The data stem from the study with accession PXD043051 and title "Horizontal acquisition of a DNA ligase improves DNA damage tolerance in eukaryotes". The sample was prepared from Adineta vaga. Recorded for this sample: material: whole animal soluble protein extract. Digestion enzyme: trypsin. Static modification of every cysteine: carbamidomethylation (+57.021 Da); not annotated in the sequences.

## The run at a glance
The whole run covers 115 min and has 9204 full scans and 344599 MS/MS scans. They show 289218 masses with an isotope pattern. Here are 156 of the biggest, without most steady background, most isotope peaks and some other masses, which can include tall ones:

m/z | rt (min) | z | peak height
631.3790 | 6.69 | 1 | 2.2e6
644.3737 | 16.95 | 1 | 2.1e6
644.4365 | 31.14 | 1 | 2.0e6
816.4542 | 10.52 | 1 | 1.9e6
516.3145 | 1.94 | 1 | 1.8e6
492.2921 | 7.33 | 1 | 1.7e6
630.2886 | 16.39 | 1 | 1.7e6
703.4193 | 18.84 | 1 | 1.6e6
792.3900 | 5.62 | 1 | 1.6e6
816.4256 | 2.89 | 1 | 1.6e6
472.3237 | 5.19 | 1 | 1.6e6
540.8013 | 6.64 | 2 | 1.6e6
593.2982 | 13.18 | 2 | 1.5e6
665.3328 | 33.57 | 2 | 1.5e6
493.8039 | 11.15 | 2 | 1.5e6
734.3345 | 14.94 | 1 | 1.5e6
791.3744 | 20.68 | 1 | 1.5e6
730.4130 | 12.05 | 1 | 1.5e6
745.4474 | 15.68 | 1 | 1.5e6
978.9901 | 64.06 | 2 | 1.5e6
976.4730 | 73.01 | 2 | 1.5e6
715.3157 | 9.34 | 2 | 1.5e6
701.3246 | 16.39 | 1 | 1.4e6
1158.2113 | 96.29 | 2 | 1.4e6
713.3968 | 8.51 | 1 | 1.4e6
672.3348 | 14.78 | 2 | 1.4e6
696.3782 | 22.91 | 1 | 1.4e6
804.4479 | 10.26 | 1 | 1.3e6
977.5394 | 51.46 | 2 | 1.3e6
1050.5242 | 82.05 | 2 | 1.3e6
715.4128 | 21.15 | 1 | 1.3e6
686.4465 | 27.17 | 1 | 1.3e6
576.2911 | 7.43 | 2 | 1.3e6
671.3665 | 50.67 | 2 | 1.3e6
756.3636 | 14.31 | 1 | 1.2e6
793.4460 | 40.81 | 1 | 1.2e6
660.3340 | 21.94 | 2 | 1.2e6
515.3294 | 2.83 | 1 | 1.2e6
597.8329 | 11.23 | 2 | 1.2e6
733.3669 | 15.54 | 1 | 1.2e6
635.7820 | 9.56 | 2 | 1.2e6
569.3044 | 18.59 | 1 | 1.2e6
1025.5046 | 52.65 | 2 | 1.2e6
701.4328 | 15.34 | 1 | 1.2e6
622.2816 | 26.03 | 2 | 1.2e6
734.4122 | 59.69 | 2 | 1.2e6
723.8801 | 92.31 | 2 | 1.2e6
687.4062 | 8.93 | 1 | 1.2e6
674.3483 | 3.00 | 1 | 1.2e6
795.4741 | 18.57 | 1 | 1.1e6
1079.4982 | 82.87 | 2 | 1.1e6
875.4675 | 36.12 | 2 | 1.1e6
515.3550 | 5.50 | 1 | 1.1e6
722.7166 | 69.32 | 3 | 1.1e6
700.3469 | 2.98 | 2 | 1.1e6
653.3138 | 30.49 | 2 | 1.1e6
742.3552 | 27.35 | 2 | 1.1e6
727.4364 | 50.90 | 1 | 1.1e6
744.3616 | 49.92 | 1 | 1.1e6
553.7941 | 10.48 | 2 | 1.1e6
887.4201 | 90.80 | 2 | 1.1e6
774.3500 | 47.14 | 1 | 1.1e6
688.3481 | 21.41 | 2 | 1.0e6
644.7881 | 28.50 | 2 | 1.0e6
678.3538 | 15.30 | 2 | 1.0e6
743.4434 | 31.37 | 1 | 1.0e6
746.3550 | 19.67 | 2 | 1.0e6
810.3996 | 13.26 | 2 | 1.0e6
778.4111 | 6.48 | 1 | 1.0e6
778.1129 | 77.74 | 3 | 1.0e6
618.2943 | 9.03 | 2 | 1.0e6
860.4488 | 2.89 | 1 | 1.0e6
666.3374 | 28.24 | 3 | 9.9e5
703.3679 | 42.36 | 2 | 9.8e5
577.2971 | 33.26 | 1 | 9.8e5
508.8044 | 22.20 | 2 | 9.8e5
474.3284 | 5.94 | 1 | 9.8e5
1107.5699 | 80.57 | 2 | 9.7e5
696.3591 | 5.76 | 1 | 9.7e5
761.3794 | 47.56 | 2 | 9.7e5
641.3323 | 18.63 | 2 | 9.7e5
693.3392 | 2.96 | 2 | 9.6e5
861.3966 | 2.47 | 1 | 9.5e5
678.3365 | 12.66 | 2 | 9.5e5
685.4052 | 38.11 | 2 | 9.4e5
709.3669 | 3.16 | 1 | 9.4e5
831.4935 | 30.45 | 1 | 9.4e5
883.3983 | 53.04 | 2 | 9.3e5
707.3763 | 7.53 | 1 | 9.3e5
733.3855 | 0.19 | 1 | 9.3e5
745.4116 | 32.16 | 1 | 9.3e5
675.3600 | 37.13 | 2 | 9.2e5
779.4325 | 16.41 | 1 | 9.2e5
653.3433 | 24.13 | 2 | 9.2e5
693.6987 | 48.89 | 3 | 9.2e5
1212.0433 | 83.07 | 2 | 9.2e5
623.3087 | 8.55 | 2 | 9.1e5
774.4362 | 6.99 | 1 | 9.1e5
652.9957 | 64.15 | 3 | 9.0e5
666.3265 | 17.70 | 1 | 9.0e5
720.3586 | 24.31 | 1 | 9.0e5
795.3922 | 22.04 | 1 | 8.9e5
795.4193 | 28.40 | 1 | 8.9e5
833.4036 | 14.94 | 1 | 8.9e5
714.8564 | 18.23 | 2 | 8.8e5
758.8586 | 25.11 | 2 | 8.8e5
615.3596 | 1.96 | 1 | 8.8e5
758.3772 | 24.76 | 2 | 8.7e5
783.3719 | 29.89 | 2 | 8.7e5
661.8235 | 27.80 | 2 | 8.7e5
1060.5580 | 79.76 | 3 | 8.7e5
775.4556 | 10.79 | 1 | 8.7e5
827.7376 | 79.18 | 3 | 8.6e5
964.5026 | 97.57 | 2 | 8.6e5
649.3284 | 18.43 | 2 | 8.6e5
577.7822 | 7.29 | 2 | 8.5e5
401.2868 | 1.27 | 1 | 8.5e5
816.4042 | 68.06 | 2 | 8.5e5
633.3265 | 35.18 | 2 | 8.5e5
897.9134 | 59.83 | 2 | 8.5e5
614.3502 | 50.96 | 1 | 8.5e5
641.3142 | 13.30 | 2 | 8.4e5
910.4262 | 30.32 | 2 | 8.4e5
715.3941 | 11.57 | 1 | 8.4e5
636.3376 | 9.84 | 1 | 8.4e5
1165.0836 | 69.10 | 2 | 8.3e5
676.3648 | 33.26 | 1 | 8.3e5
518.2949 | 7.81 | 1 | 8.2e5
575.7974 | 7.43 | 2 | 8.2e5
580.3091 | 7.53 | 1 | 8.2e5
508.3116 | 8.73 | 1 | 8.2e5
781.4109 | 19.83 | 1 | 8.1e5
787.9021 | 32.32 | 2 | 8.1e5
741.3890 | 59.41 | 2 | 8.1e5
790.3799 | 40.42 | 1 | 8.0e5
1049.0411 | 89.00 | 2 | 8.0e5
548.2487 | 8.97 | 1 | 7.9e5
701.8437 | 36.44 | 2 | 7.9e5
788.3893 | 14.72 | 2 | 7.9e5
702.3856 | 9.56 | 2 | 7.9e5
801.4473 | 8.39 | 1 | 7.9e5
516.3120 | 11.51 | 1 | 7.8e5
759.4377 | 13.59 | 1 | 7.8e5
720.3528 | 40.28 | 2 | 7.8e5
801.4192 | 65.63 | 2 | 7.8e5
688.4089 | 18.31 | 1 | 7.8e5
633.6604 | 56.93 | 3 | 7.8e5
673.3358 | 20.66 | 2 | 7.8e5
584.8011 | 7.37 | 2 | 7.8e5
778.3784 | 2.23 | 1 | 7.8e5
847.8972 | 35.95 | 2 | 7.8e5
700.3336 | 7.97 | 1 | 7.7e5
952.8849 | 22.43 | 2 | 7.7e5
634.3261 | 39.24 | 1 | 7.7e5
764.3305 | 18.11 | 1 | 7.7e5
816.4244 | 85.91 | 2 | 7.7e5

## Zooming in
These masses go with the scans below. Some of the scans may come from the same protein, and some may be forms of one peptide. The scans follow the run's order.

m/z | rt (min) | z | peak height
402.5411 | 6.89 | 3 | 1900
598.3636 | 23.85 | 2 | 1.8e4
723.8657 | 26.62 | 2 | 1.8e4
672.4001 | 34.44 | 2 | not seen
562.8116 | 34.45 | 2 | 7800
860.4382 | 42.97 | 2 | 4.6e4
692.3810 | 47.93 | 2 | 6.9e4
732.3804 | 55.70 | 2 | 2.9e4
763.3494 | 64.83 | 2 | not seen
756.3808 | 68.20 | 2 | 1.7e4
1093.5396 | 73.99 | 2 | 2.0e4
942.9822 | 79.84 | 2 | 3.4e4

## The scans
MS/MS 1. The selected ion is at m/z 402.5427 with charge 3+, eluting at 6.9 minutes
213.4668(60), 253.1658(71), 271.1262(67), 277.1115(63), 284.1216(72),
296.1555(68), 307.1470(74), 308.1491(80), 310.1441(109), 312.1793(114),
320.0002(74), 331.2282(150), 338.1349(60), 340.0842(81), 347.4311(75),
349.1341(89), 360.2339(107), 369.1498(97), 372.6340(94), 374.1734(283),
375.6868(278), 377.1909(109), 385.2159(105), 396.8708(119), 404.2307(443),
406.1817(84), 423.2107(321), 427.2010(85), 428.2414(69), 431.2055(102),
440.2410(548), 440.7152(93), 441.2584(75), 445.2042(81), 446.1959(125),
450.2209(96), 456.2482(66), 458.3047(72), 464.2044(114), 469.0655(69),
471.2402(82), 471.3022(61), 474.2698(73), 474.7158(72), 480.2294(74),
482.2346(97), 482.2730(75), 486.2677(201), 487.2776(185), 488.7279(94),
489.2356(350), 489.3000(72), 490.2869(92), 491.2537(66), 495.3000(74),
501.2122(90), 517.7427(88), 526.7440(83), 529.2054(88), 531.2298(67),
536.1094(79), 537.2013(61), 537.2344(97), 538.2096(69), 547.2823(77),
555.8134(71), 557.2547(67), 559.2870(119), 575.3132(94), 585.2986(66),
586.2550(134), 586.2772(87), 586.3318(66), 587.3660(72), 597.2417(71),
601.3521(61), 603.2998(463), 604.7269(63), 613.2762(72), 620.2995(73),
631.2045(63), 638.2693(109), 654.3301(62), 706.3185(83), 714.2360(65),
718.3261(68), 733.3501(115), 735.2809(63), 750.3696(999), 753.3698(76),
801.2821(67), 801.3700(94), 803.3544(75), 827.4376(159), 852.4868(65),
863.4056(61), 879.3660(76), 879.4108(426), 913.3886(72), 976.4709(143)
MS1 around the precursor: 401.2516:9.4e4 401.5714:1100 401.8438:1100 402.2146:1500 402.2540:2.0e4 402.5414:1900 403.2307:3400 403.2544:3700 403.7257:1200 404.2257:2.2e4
Assigned peaks: none
Rank 1: no peptide assigned

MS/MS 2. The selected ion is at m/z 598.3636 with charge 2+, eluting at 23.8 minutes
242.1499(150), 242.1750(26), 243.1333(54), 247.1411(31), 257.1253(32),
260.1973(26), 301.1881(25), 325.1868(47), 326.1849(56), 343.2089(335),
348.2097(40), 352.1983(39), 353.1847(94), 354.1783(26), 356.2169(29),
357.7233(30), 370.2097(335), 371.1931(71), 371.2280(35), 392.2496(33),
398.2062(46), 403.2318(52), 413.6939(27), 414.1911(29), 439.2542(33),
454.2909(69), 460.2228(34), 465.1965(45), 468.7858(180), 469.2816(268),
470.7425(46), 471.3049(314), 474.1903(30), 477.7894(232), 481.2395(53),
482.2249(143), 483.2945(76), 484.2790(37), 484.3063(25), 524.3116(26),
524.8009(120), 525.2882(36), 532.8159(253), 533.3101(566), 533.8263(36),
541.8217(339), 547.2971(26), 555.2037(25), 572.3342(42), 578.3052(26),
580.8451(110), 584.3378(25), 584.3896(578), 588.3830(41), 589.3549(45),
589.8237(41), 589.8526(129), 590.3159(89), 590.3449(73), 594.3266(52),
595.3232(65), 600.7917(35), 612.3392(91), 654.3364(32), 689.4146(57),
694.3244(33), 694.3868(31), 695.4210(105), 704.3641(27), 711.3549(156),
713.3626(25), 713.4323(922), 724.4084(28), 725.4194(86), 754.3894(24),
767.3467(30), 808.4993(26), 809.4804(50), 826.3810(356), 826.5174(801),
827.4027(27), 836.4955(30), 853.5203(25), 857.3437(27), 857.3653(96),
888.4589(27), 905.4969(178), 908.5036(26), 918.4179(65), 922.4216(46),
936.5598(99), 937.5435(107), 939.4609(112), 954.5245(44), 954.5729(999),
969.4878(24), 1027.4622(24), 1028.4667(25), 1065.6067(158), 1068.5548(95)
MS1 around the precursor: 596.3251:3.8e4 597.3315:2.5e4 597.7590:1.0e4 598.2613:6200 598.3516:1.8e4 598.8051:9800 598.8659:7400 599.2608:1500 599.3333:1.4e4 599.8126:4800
Assigned peaks:
- y3 +PAR, 343.2089
- y4 +K, 471.3049
- y5 +I, 584.3896
- y6 +E, 713.4323
- y7 +L, 826.5174
- y8 +Q, 954.5729
- y8(2+), 477.7894
- y9(2+) +Q, 541.8217
- b2 +LQ, 242.1499
- b3 +Q, 370.2097
- b4 +L, 483.2945
- b5 +E, 612.3392
- b6 +I, 725.4194
- b7 +K, 853.5203
- y3-NH3, 326.1849
- y6-H2O, 695.4210
- y6-H2O(2+), 348.2097
- y7-H2O, 808.4993
- y7-NH3, 809.4804
- y8-H2O, 936.5598
- y8-NH3, 937.5435
- y8-H2O(2+), 468.7858
- y8-NH3(2+), 469.2816
- y9-NH3, 1065.6067
- y9-H2O(2+), 532.8159
- y9-NH3(2+), 533.3101
- b3-H2O, 352.1983
- b3-NH3, 353.1847
- b5-H2O, 594.3266
- b7-NH3, 836.4955
- a5, 584.3378
- p-H2O(2+), 589.3549
- p-NH3(2+), 589.8526
- internal LE, 243.1333
- internal QQ, 257.1253
- internal LEI, 356.2169
- internal QLE, 371.1931
- internal EIK, 371.2280
- internal QLEI, 484.2790
Rank 1: LQQLEIKPAR
Est. probability: 99%
From: Ig-like domain-containing protein (OXD698_LOCUS1708, A0A818HSW7, Adineta steineri)

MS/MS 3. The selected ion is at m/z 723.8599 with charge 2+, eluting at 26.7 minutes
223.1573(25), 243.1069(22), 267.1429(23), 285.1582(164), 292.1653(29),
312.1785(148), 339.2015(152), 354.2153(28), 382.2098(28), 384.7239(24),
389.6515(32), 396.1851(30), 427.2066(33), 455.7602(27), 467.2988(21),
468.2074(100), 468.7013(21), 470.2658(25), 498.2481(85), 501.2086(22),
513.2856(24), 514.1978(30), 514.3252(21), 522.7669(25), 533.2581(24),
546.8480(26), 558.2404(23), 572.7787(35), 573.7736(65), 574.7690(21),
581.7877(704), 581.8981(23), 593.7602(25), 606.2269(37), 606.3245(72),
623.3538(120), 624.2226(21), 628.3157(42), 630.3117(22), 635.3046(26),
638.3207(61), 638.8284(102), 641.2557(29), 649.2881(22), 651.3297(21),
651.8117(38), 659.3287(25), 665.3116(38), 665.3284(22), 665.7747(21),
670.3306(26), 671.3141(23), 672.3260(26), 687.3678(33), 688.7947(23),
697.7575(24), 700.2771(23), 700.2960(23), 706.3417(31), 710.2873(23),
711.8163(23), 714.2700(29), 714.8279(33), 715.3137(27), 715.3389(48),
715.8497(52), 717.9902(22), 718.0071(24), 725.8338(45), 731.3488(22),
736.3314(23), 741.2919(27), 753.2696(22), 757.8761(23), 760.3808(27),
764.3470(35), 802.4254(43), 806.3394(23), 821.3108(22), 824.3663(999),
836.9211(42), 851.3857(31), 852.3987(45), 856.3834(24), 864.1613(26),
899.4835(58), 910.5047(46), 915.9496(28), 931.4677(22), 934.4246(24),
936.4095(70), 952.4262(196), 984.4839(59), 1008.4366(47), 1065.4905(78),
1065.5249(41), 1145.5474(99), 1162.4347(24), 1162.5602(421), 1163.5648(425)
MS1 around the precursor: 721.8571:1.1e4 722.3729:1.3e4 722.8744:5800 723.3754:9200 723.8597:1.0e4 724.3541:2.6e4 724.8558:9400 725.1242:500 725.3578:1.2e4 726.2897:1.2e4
Assigned peaks: none
Rank 1: not identified

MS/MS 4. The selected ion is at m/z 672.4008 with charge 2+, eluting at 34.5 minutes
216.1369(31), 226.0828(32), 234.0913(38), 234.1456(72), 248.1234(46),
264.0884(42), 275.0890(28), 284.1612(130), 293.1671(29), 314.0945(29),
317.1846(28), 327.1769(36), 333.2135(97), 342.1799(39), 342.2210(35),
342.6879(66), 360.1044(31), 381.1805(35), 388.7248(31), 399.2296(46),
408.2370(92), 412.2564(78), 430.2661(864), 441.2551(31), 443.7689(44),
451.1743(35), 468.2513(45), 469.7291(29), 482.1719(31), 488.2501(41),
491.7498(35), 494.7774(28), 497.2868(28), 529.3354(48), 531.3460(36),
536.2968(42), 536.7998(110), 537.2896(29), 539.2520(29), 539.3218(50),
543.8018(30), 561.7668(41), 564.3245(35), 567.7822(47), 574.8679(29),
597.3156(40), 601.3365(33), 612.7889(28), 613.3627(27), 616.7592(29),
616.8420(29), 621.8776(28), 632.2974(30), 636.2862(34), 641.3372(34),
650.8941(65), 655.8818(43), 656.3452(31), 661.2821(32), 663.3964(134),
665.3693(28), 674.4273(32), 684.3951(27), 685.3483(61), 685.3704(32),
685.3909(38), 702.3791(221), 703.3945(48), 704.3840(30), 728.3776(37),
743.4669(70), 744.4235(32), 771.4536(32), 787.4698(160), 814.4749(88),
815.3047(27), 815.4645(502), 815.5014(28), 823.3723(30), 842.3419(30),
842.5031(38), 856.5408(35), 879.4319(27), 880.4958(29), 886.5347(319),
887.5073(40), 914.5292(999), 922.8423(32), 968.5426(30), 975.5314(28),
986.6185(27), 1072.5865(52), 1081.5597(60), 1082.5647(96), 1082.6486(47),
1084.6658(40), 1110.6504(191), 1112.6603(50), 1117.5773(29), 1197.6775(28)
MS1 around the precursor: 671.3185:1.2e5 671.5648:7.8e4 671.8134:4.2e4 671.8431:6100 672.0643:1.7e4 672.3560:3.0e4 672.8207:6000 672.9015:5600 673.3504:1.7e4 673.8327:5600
Assigned peaks:
- y2 +SK, 234.1456
- y3 +V, 333.2135
- y4 +P, 430.2661
- y5 +V, 529.3354
- y7 +TI, 743.4669
- y8 +L, 856.5408
- y11(2+) +RTE, 621.8776
- b4, 488.2501
- b5 +L, 601.3365
- b6 +T, 702.3791
- b7 +I, 815.4645
- b7(2+), 408.2370
- b8 +V, 914.5292
- b10 +PV, 1110.6504
- b11 +S, 1197.6775
- y2-H2O, 216.1369
- y4-H2O, 412.2564
- y11-NH3(2+), 613.3627
- b3-NH3, 342.1799
- b6-NH3, 685.3483
- b6-H2O(2+), 342.6879
- b7-H2O(2+), 399.2296
- b9-H2O(2+), 497.2868
- a7, 787.4698
- a8, 886.5347
- p-H2O(2+), 663.3964
- internal PVS, 284.1612
Rank 1: TRTELTIVPVSK
Est. probability: 99%
From: Ig-like domain-containing protein (OXD698_LOCUS1708, A0A818HSW7, Adineta steineri)

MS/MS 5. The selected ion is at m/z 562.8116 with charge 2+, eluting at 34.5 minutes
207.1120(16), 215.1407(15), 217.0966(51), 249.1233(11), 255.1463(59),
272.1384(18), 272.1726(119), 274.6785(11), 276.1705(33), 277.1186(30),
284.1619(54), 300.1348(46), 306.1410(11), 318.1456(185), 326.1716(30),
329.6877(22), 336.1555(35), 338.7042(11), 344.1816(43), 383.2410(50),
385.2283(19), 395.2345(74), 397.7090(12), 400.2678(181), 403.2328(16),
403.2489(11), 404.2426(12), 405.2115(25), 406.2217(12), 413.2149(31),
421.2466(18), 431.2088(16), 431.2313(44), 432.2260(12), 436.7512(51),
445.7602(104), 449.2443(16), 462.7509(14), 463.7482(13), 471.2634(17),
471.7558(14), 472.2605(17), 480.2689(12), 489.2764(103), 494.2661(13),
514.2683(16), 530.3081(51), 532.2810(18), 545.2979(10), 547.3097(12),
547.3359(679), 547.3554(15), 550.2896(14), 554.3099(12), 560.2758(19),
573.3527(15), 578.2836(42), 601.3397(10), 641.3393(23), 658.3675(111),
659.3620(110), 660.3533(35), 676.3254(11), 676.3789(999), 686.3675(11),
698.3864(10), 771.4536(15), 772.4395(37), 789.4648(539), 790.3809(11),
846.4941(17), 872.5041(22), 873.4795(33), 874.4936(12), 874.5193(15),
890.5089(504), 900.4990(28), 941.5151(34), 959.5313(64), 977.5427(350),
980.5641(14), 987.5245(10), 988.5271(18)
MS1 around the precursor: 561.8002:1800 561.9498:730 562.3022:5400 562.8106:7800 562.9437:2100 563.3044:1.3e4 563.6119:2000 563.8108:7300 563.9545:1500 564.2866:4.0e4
Assigned peaks:
- y2 +PR, 272.1726
- y3 +K, 400.2678
- y4 +F, 547.3359
- y5 +E, 676.3789
- y6 +L, 789.4648
- y6(2+), 395.2345
- y7 +T, 890.5089
- y7(2+), 445.7602
- y8 +S, 977.5427
- y8(2+), 489.2764
- b3 +FST, 336.1555
- b4 +L, 449.2443
- b5 +E, 578.2836
- y2-NH3, 255.1463
- y3-NH3, 383.2410
- y4-NH3, 530.3081
- y5-H2O, 658.3675
- y5-H2O(2+), 329.6877
- y6-H2O, 771.4536
- y6-NH3, 772.4395
- y7-H2O, 872.5041
- y7-NH3, 873.4795
- y7-H2O(2+), 436.7512
- y8-H2O, 959.5313
- y8-H2O(2+), 480.2689
- b2-H2O, 217.0966
- b3-H2O, 318.1456
- b4-H2O, 431.2313
- b5-H2O, 560.2758
- a2, 207.1120
- a4, 421.2466
- a5, 550.2896
- internal TL, 215.1407
- internal EF-CO, 249.1233
- internal FK, 276.1705
- internal EF, 277.1186
- internal TLE-H2O, 326.1716
- internal TLE, 344.1816
- internal EFK, 405.2115
Rank 1: FSTLEFKPR
Est. probability: 99%
From: Ig-like domain-containing protein (OXD698_LOCUS1708, A0A818HSW7, Adineta steineri)

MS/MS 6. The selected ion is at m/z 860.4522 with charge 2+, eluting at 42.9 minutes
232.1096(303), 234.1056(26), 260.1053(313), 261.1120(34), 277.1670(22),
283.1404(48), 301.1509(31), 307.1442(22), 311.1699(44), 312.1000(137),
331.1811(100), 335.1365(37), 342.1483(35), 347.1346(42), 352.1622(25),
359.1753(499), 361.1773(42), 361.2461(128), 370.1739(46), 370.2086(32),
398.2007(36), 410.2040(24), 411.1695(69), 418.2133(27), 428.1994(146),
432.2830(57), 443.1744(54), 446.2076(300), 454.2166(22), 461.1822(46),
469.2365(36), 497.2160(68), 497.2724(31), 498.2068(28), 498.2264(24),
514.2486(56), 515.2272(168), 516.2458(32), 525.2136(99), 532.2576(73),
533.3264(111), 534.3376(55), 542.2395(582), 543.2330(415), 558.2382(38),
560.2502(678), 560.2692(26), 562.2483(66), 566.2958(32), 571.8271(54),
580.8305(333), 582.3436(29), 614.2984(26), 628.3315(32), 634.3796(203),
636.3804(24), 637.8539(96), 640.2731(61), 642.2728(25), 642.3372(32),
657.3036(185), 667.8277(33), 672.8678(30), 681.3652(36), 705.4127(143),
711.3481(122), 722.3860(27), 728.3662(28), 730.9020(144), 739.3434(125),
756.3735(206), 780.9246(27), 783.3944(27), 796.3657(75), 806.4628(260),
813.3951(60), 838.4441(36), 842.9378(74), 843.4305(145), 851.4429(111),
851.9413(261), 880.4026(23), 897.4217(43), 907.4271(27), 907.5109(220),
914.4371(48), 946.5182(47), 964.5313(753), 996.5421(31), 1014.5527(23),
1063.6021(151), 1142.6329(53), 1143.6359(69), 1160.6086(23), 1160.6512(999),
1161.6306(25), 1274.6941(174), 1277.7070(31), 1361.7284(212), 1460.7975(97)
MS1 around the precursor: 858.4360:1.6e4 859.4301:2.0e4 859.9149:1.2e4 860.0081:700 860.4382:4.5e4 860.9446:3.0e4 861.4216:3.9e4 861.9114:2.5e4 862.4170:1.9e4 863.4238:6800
Assigned peaks:
- y3 +TLK, 361.2461
- y4 +A, 432.2830
- y5 +T, 533.3264
- y6 +T, 634.3796
- y7 +A, 705.4127
- y8 +T, 806.4628
- y9 +T, 907.5109
- y10 +G, 964.5313
- y11 +V, 1063.6021
- y12 +P, 1160.6512
- y12(2+), 580.8305
- y13 +N, 1274.6941
- y13(2+), 637.8539
- y14 +S, 1361.7284
- y14(2+), 681.3652
- y15 +V, 1460.7975
- y15(2+), 730.9020
- b2 +CV, 260.1053
- b3 +V, 359.1753
- b4 +S, 446.2076
- b5 +N, 560.2502
- b6 +P, 657.3036
- b7 +V, 756.3735
- b8 +G, 813.3951
- b9 +T, 914.4371
- y10-H2O, 946.5182
- y12-H2O, 1142.6329
- y12-NH3, 1143.6359
- y12-H2O(2+), 571.8271
- y15-NH3(2+), 722.3860
- b4-H2O, 428.1994
- b5-H2O, 542.2395
- b6-NH3, 640.2731
- b7-NH3, 739.3434
- b8-NH3, 796.3657
- b9-NH3, 897.4217
- a2, 232.1096
- a3, 331.1811
- a4, 418.2133
- a5, 532.2576
- p-H2O(2+), 851.4429
- p-NH3(2+), 851.9413
- internal VSN-H2O, 283.1404
- internal VSN, 301.1509
- internal NPV, 311.1699
- internal VSNP, 398.2007
Rank 1: CVVSNPVGTTATTATLK
Est. probability: 99%
From: Ig-like domain-containing protein (OXD698_LOCUS1708, A0A818HSW7, Adineta steineri)

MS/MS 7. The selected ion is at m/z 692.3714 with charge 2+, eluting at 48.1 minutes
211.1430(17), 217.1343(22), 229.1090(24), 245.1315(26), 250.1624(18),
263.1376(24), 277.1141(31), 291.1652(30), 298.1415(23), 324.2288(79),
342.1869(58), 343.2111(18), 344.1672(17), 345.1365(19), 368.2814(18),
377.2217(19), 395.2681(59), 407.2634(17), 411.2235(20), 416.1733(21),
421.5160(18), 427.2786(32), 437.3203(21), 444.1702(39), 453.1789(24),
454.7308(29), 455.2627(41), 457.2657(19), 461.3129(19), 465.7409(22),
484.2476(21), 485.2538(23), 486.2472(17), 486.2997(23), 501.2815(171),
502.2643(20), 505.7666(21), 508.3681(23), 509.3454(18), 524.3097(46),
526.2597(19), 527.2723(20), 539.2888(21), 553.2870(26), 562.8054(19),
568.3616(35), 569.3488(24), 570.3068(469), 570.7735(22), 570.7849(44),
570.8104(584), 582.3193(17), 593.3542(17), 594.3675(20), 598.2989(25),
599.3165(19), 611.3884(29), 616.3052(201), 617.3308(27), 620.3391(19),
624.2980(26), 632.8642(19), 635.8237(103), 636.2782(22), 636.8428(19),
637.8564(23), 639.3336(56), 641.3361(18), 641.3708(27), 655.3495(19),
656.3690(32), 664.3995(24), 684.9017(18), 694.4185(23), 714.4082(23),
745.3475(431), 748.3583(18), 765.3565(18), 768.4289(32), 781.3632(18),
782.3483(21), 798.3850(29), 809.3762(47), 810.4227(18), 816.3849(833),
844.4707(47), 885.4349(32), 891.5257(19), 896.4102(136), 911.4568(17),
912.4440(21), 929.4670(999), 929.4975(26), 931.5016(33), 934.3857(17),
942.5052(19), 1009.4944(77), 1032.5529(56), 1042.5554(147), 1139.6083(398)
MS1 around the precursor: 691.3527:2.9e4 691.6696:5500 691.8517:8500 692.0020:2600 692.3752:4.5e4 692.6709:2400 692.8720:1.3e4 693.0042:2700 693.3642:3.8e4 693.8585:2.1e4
Assigned peaks:
- y4, 501.2815
- y5 +D, 616.3052
- y6 +E, 745.3475
- y7 +A, 816.3849
- y8 +I, 929.4670
- y9 +I, 1042.5554
- y10 +P, 1139.6083
- y10(2+), 570.3068
- y11(2+) +M, 635.8237
- b2 +IM, 245.1315
- b3 +P, 342.1869
- b4 +I, 455.2627
- b5 +I, 568.3616
- b7 +AE, 768.4289
- y4-NH3, 484.2476
- y5-H2O, 598.2989
- y7-H2O, 798.3850
- y8-H2O, 911.4568
- y8-NH3, 912.4440
- a2, 217.1343
- internal PI, 211.1430
- internal PII, 324.2288
- internal PIIA, 395.2681
- internal AEDQ, 444.1702
- internal PIIAE, 524.3097
- internal PIIAED, 639.3336
- y10(2+) M+1, 570.8104
Rank 1: IMPIIAEDQTPR
Est. probability: 99%
From: Ig-like domain-containing protein (OXD698_LOCUS1708, A0A818HSW7, Adineta steineri)

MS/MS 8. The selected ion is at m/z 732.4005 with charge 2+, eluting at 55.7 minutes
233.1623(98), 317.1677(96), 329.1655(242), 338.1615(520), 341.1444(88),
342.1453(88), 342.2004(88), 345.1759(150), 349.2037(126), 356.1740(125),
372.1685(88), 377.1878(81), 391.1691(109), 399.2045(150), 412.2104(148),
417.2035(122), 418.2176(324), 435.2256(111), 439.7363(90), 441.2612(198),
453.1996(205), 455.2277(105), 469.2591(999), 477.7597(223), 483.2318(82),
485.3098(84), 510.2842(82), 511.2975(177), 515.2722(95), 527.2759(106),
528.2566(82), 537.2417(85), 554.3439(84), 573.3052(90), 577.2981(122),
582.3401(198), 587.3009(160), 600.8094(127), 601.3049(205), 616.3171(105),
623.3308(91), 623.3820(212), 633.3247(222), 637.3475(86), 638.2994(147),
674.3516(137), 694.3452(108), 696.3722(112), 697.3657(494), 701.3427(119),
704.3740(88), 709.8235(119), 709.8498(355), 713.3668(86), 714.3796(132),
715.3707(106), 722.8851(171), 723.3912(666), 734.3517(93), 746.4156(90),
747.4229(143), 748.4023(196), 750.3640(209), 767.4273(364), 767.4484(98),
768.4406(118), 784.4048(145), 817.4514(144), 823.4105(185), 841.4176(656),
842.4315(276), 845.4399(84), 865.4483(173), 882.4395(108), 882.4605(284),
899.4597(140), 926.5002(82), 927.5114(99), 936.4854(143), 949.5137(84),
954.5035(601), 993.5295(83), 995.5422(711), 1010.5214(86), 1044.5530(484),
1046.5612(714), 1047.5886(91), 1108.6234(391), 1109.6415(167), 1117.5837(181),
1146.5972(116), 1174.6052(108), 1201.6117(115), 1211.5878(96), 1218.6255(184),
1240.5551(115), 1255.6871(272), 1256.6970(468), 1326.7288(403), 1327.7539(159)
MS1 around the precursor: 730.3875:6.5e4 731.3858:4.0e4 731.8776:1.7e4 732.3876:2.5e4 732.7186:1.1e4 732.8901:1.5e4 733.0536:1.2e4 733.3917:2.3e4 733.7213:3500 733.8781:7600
Assigned peaks:
- y4, 510.2842
- y5 +L, 623.3820
- y7 +SG, 767.4273
- y8 +D, 882.4605
- y9 +I, 995.5422
- y10 +I, 1108.6234
- y11 +F, 1255.6871
- y12 +A, 1326.7288
- b3 +HAF, 356.1740
- b4 +I, 469.2591
- b5 +I, 582.3401
- b6 +D, 697.3657
- b7 +S, 784.4048
- b8 +G, 841.4176
- b9 +L, 954.5035
- b9(2+), 477.7597
- b10 +Y, 1117.5837
- b11 +T, 1218.6255
- b3-H2O, 338.1615
- b8-H2O, 823.4105
- b8-H2O(2+), 412.2104
- b9-H2O, 936.4854
- b11-H2O(2+), 600.8094
- a4, 441.2612
- a5, 554.3439
- p-H2O(2+), 723.3912
- internal IID, 342.2004
- internal GLYT, 435.2256
Rank 1: HAFIIDSGLYTVK
Est. probability: 99%
From: Ig-like domain-containing protein (OXD698_LOCUS1708, A0A818HSW7, Adineta steineri)

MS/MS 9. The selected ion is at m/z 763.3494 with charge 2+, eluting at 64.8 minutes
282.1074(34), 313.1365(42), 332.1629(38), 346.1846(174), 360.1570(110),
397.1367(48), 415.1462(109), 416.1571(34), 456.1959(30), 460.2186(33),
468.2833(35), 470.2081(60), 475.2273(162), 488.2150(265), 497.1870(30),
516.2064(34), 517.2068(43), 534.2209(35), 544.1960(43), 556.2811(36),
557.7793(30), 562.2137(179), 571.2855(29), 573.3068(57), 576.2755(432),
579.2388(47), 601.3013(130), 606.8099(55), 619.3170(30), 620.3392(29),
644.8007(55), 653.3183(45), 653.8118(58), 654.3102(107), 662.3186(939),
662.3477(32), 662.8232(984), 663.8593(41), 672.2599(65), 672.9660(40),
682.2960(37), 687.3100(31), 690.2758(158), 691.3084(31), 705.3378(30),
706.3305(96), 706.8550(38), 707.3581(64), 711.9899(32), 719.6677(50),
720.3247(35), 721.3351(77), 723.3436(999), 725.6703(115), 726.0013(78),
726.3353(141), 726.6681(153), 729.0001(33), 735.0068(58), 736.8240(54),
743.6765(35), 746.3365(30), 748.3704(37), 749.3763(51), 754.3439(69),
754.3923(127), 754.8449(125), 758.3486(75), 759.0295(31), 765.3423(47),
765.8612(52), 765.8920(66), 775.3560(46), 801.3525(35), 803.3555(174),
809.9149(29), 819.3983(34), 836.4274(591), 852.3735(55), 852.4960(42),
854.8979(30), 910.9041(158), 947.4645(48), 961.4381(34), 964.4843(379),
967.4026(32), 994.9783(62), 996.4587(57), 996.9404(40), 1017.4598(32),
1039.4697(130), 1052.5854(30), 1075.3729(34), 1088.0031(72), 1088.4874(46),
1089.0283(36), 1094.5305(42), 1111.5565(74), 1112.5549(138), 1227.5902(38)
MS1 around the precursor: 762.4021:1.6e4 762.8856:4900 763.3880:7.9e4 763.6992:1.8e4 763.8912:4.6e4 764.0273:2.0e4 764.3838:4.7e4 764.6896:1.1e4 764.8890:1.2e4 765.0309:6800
Assigned peaks:
- y3 +GNR, 346.1846
- y4 +E, 475.2273
- y5 +T, 576.2755
- y6 +F, 723.3436
- y7 +I, 836.4274
- y8 +Q, 964.4843
- y9 +F, 1111.5565
- y9(2+), 556.2811
- y11(2+) +PD, 662.3186
- b4, 415.1462
- b5 +F, 562.2137
- b6 +Q, 690.2758
- b7 +I, 803.3555
- y6-H2O, 705.3378
- y7-NH3, 819.3983
- y8-NH3, 947.4645
- y9-NH3, 1094.5305
- y11-H2O(2+), 653.3183
- y11-NH3(2+), 653.8118
- b3-H2O, 282.1074
- b4-H2O, 397.1367
- b6-H2O, 672.2599
- a5, 534.2209
- p-H2O(2+), 754.3439
- p-NH3(2+), 754.8449
- internal PDF, 360.1570
- internal PDFQ, 488.2150
- internal PDFQI, 601.3013
- internal PDFQIF, 748.3704
- y11(2+) M+1, 662.8232
Rank 1: DSPDFQIFTEGNR
Est. probability: 99%
From: Ig-like domain-containing protein (OXD698_LOCUS1708, A0A818HSW7, Adineta steineri)

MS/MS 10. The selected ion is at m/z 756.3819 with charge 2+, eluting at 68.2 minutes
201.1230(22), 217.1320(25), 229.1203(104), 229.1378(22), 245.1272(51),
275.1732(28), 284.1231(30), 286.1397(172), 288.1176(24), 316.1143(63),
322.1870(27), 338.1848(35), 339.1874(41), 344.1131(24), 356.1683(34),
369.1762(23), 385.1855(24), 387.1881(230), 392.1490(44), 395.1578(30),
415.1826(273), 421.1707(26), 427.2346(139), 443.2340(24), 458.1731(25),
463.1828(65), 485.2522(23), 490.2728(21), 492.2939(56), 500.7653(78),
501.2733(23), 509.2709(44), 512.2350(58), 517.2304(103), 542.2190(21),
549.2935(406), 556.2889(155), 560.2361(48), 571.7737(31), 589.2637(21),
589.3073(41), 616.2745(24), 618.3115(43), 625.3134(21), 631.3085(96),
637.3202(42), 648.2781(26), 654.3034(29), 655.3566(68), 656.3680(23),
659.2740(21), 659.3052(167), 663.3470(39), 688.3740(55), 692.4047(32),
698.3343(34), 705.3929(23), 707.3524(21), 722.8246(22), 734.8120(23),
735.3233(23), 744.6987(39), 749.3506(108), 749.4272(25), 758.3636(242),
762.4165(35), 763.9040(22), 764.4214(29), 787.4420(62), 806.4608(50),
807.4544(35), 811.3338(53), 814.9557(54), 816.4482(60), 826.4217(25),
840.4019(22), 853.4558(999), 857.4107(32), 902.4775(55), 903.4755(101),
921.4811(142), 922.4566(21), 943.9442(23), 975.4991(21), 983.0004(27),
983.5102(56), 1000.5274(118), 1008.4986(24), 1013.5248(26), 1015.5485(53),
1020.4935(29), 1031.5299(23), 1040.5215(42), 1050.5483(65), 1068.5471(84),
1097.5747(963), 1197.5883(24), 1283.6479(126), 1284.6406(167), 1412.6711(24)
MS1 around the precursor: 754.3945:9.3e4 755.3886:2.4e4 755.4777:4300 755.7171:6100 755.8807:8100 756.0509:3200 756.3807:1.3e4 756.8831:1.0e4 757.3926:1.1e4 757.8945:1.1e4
Assigned peaks:
- y2 +YR, 338.1848
- y3 +F, 485.2522
- y4 +A, 556.2889
- y5 +V, 655.3566
- y7 +PT, 853.4558
- y7(2+), 427.2346
- y8 +F, 1000.5274
- y8(2+), 500.7653
- y9 +P, 1097.5747
- y9(2+), 549.2935
- y11 +GE, 1283.6479
- y12 +E, 1412.6711
- b2 +VE, 229.1203
- b3 +G, 286.1397
- b4 +E, 415.1826
- b5 +P, 512.2350
- b6 +F, 659.3052
- b8 +PT, 857.4107
- y8-NH3, 983.5102
- y12-NH3(2+), 698.3343
- a2, 201.1230
- a4, 387.1881
- a6, 631.3085
- internal PF-CO, 217.1320
- internal PF, 245.1272
- internal GEP, 284.1231
- internal EGE, 316.1143
- y11 M+1, 1284.6406
Rank 1: VEGEPFPTVAFYR
Est. probability: 99%
From: Ig-like domain-containing protein (OXD698_LOCUS1708, A0A818HSW7, Adineta steineri)

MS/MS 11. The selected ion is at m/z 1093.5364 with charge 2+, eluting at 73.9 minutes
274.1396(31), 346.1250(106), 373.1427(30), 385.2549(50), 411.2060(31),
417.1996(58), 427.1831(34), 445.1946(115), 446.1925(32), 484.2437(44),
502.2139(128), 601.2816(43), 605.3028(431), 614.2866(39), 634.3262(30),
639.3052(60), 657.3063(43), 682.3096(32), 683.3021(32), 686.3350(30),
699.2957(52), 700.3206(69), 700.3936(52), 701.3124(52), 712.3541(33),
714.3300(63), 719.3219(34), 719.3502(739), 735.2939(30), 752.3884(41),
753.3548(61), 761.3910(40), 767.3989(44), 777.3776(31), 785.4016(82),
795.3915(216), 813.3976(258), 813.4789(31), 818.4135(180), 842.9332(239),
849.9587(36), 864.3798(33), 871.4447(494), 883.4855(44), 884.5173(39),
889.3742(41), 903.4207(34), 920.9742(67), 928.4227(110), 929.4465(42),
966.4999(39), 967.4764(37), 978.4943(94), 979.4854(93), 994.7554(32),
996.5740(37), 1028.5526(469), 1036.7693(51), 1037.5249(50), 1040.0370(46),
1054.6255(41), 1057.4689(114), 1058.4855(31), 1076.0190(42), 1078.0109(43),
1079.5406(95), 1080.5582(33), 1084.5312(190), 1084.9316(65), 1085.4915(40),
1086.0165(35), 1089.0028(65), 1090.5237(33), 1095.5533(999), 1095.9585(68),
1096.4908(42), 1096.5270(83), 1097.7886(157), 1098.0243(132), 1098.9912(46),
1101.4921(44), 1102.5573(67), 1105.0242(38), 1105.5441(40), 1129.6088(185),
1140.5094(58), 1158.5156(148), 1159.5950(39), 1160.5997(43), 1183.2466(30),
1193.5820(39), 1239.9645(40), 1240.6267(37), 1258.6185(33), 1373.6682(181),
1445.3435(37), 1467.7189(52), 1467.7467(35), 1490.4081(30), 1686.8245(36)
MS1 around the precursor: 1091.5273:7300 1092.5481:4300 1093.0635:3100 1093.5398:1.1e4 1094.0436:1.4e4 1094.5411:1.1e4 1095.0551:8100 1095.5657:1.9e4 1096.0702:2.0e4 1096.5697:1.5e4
Assigned peaks: none
Rank 1: unidentified

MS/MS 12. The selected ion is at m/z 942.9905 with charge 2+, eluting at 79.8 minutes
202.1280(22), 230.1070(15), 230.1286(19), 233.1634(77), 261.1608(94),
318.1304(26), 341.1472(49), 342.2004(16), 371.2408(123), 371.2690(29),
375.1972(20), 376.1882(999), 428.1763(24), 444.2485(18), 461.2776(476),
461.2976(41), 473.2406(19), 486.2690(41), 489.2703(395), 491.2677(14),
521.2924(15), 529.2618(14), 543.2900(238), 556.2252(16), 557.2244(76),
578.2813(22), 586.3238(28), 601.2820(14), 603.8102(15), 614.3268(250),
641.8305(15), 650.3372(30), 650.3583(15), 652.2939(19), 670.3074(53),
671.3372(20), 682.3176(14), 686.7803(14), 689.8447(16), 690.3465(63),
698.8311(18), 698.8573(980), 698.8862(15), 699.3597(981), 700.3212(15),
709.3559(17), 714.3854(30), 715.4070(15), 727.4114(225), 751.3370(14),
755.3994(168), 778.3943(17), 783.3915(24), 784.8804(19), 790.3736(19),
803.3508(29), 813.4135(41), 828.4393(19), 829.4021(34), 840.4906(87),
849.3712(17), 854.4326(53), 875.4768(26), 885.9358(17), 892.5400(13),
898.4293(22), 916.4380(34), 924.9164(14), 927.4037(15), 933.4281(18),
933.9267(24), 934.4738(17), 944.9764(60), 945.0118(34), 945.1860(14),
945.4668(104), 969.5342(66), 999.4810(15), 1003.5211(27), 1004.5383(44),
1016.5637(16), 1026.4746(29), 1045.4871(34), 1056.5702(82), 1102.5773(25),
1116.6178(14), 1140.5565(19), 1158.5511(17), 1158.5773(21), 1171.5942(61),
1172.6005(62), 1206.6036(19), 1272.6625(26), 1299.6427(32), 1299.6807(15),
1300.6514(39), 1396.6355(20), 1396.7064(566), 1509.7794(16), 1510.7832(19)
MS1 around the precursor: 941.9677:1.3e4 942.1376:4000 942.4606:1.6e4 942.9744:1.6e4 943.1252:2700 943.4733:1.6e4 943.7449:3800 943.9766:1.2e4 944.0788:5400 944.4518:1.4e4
Assigned peaks: none
Rank 1: unidentified

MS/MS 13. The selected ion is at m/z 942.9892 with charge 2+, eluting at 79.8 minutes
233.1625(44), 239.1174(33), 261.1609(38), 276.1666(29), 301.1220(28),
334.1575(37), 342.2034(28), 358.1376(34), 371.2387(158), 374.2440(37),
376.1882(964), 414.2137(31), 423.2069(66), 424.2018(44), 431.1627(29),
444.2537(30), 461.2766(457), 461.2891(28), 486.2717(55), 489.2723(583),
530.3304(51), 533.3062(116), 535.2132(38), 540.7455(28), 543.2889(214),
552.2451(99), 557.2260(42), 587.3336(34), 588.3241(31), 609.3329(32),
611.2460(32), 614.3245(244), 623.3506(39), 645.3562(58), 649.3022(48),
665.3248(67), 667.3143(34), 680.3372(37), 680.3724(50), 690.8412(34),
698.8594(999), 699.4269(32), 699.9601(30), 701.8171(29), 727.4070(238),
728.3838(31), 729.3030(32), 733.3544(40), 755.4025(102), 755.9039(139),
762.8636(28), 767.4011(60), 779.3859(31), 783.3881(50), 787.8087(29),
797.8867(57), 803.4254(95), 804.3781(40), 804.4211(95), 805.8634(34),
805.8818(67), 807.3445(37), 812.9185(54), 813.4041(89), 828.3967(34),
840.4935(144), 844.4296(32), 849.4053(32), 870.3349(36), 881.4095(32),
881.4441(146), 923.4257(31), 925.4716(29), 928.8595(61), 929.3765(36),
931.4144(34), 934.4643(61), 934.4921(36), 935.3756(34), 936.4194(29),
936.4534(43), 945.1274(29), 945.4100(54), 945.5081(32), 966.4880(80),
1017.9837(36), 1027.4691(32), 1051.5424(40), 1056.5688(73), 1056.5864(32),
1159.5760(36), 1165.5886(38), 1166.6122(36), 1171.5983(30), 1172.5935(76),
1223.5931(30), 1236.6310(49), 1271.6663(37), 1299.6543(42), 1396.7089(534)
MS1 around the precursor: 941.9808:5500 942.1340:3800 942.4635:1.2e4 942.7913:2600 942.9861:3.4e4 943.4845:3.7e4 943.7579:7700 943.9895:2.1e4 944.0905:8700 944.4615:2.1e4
Assigned peaks: none
Rank 1: no reliable match

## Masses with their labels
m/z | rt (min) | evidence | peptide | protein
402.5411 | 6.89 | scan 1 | unknown | -
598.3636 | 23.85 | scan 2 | LQQLEIKPAR | Ig-like domain-containing protein (A0A818HSW7)
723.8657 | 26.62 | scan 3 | unknown | -
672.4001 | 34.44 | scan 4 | TRTELTIVPVSK | Ig-like domain-containing protein (A0A818HSW7)
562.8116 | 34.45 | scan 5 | FSTLEFKPR | Ig-like domain-containing protein (A0A818HSW7)
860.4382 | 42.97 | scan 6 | CVVSNPVGTTATTATLK | Ig-like domain-containing protein (A0A818HSW7)
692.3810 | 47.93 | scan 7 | IMPIIAEDQTPR | Ig-like domain-containing protein (A0A818HSW7)
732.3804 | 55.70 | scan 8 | HAFIIDSGLYTVK | Ig-like domain-containing protein (A0A818HSW7)
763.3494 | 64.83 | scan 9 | DSPDFQIFTEGNR | Ig-like domain-containing protein (A0A818HSW7)
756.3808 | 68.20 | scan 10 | VEGEPFPTVAFYR | Ig-like domain-containing protein (A0A818HSW7)
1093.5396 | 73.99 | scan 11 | unknown | -
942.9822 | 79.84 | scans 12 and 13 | unknown | -

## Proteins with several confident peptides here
- Scans 2, 4, 5, 6, 7, 8, 9 and 10: 8 peptides of Ig-like domain-containing protein (OXD698_LOCUS1708, A0A818HSW7, Adineta steineri). These scans cover residues 3134-3143, 3408-3419, 3431-3439, 6980-6992, 7008-7019, 7041-7053, 7205-7221 and 7271-7283 of its 7324 residues.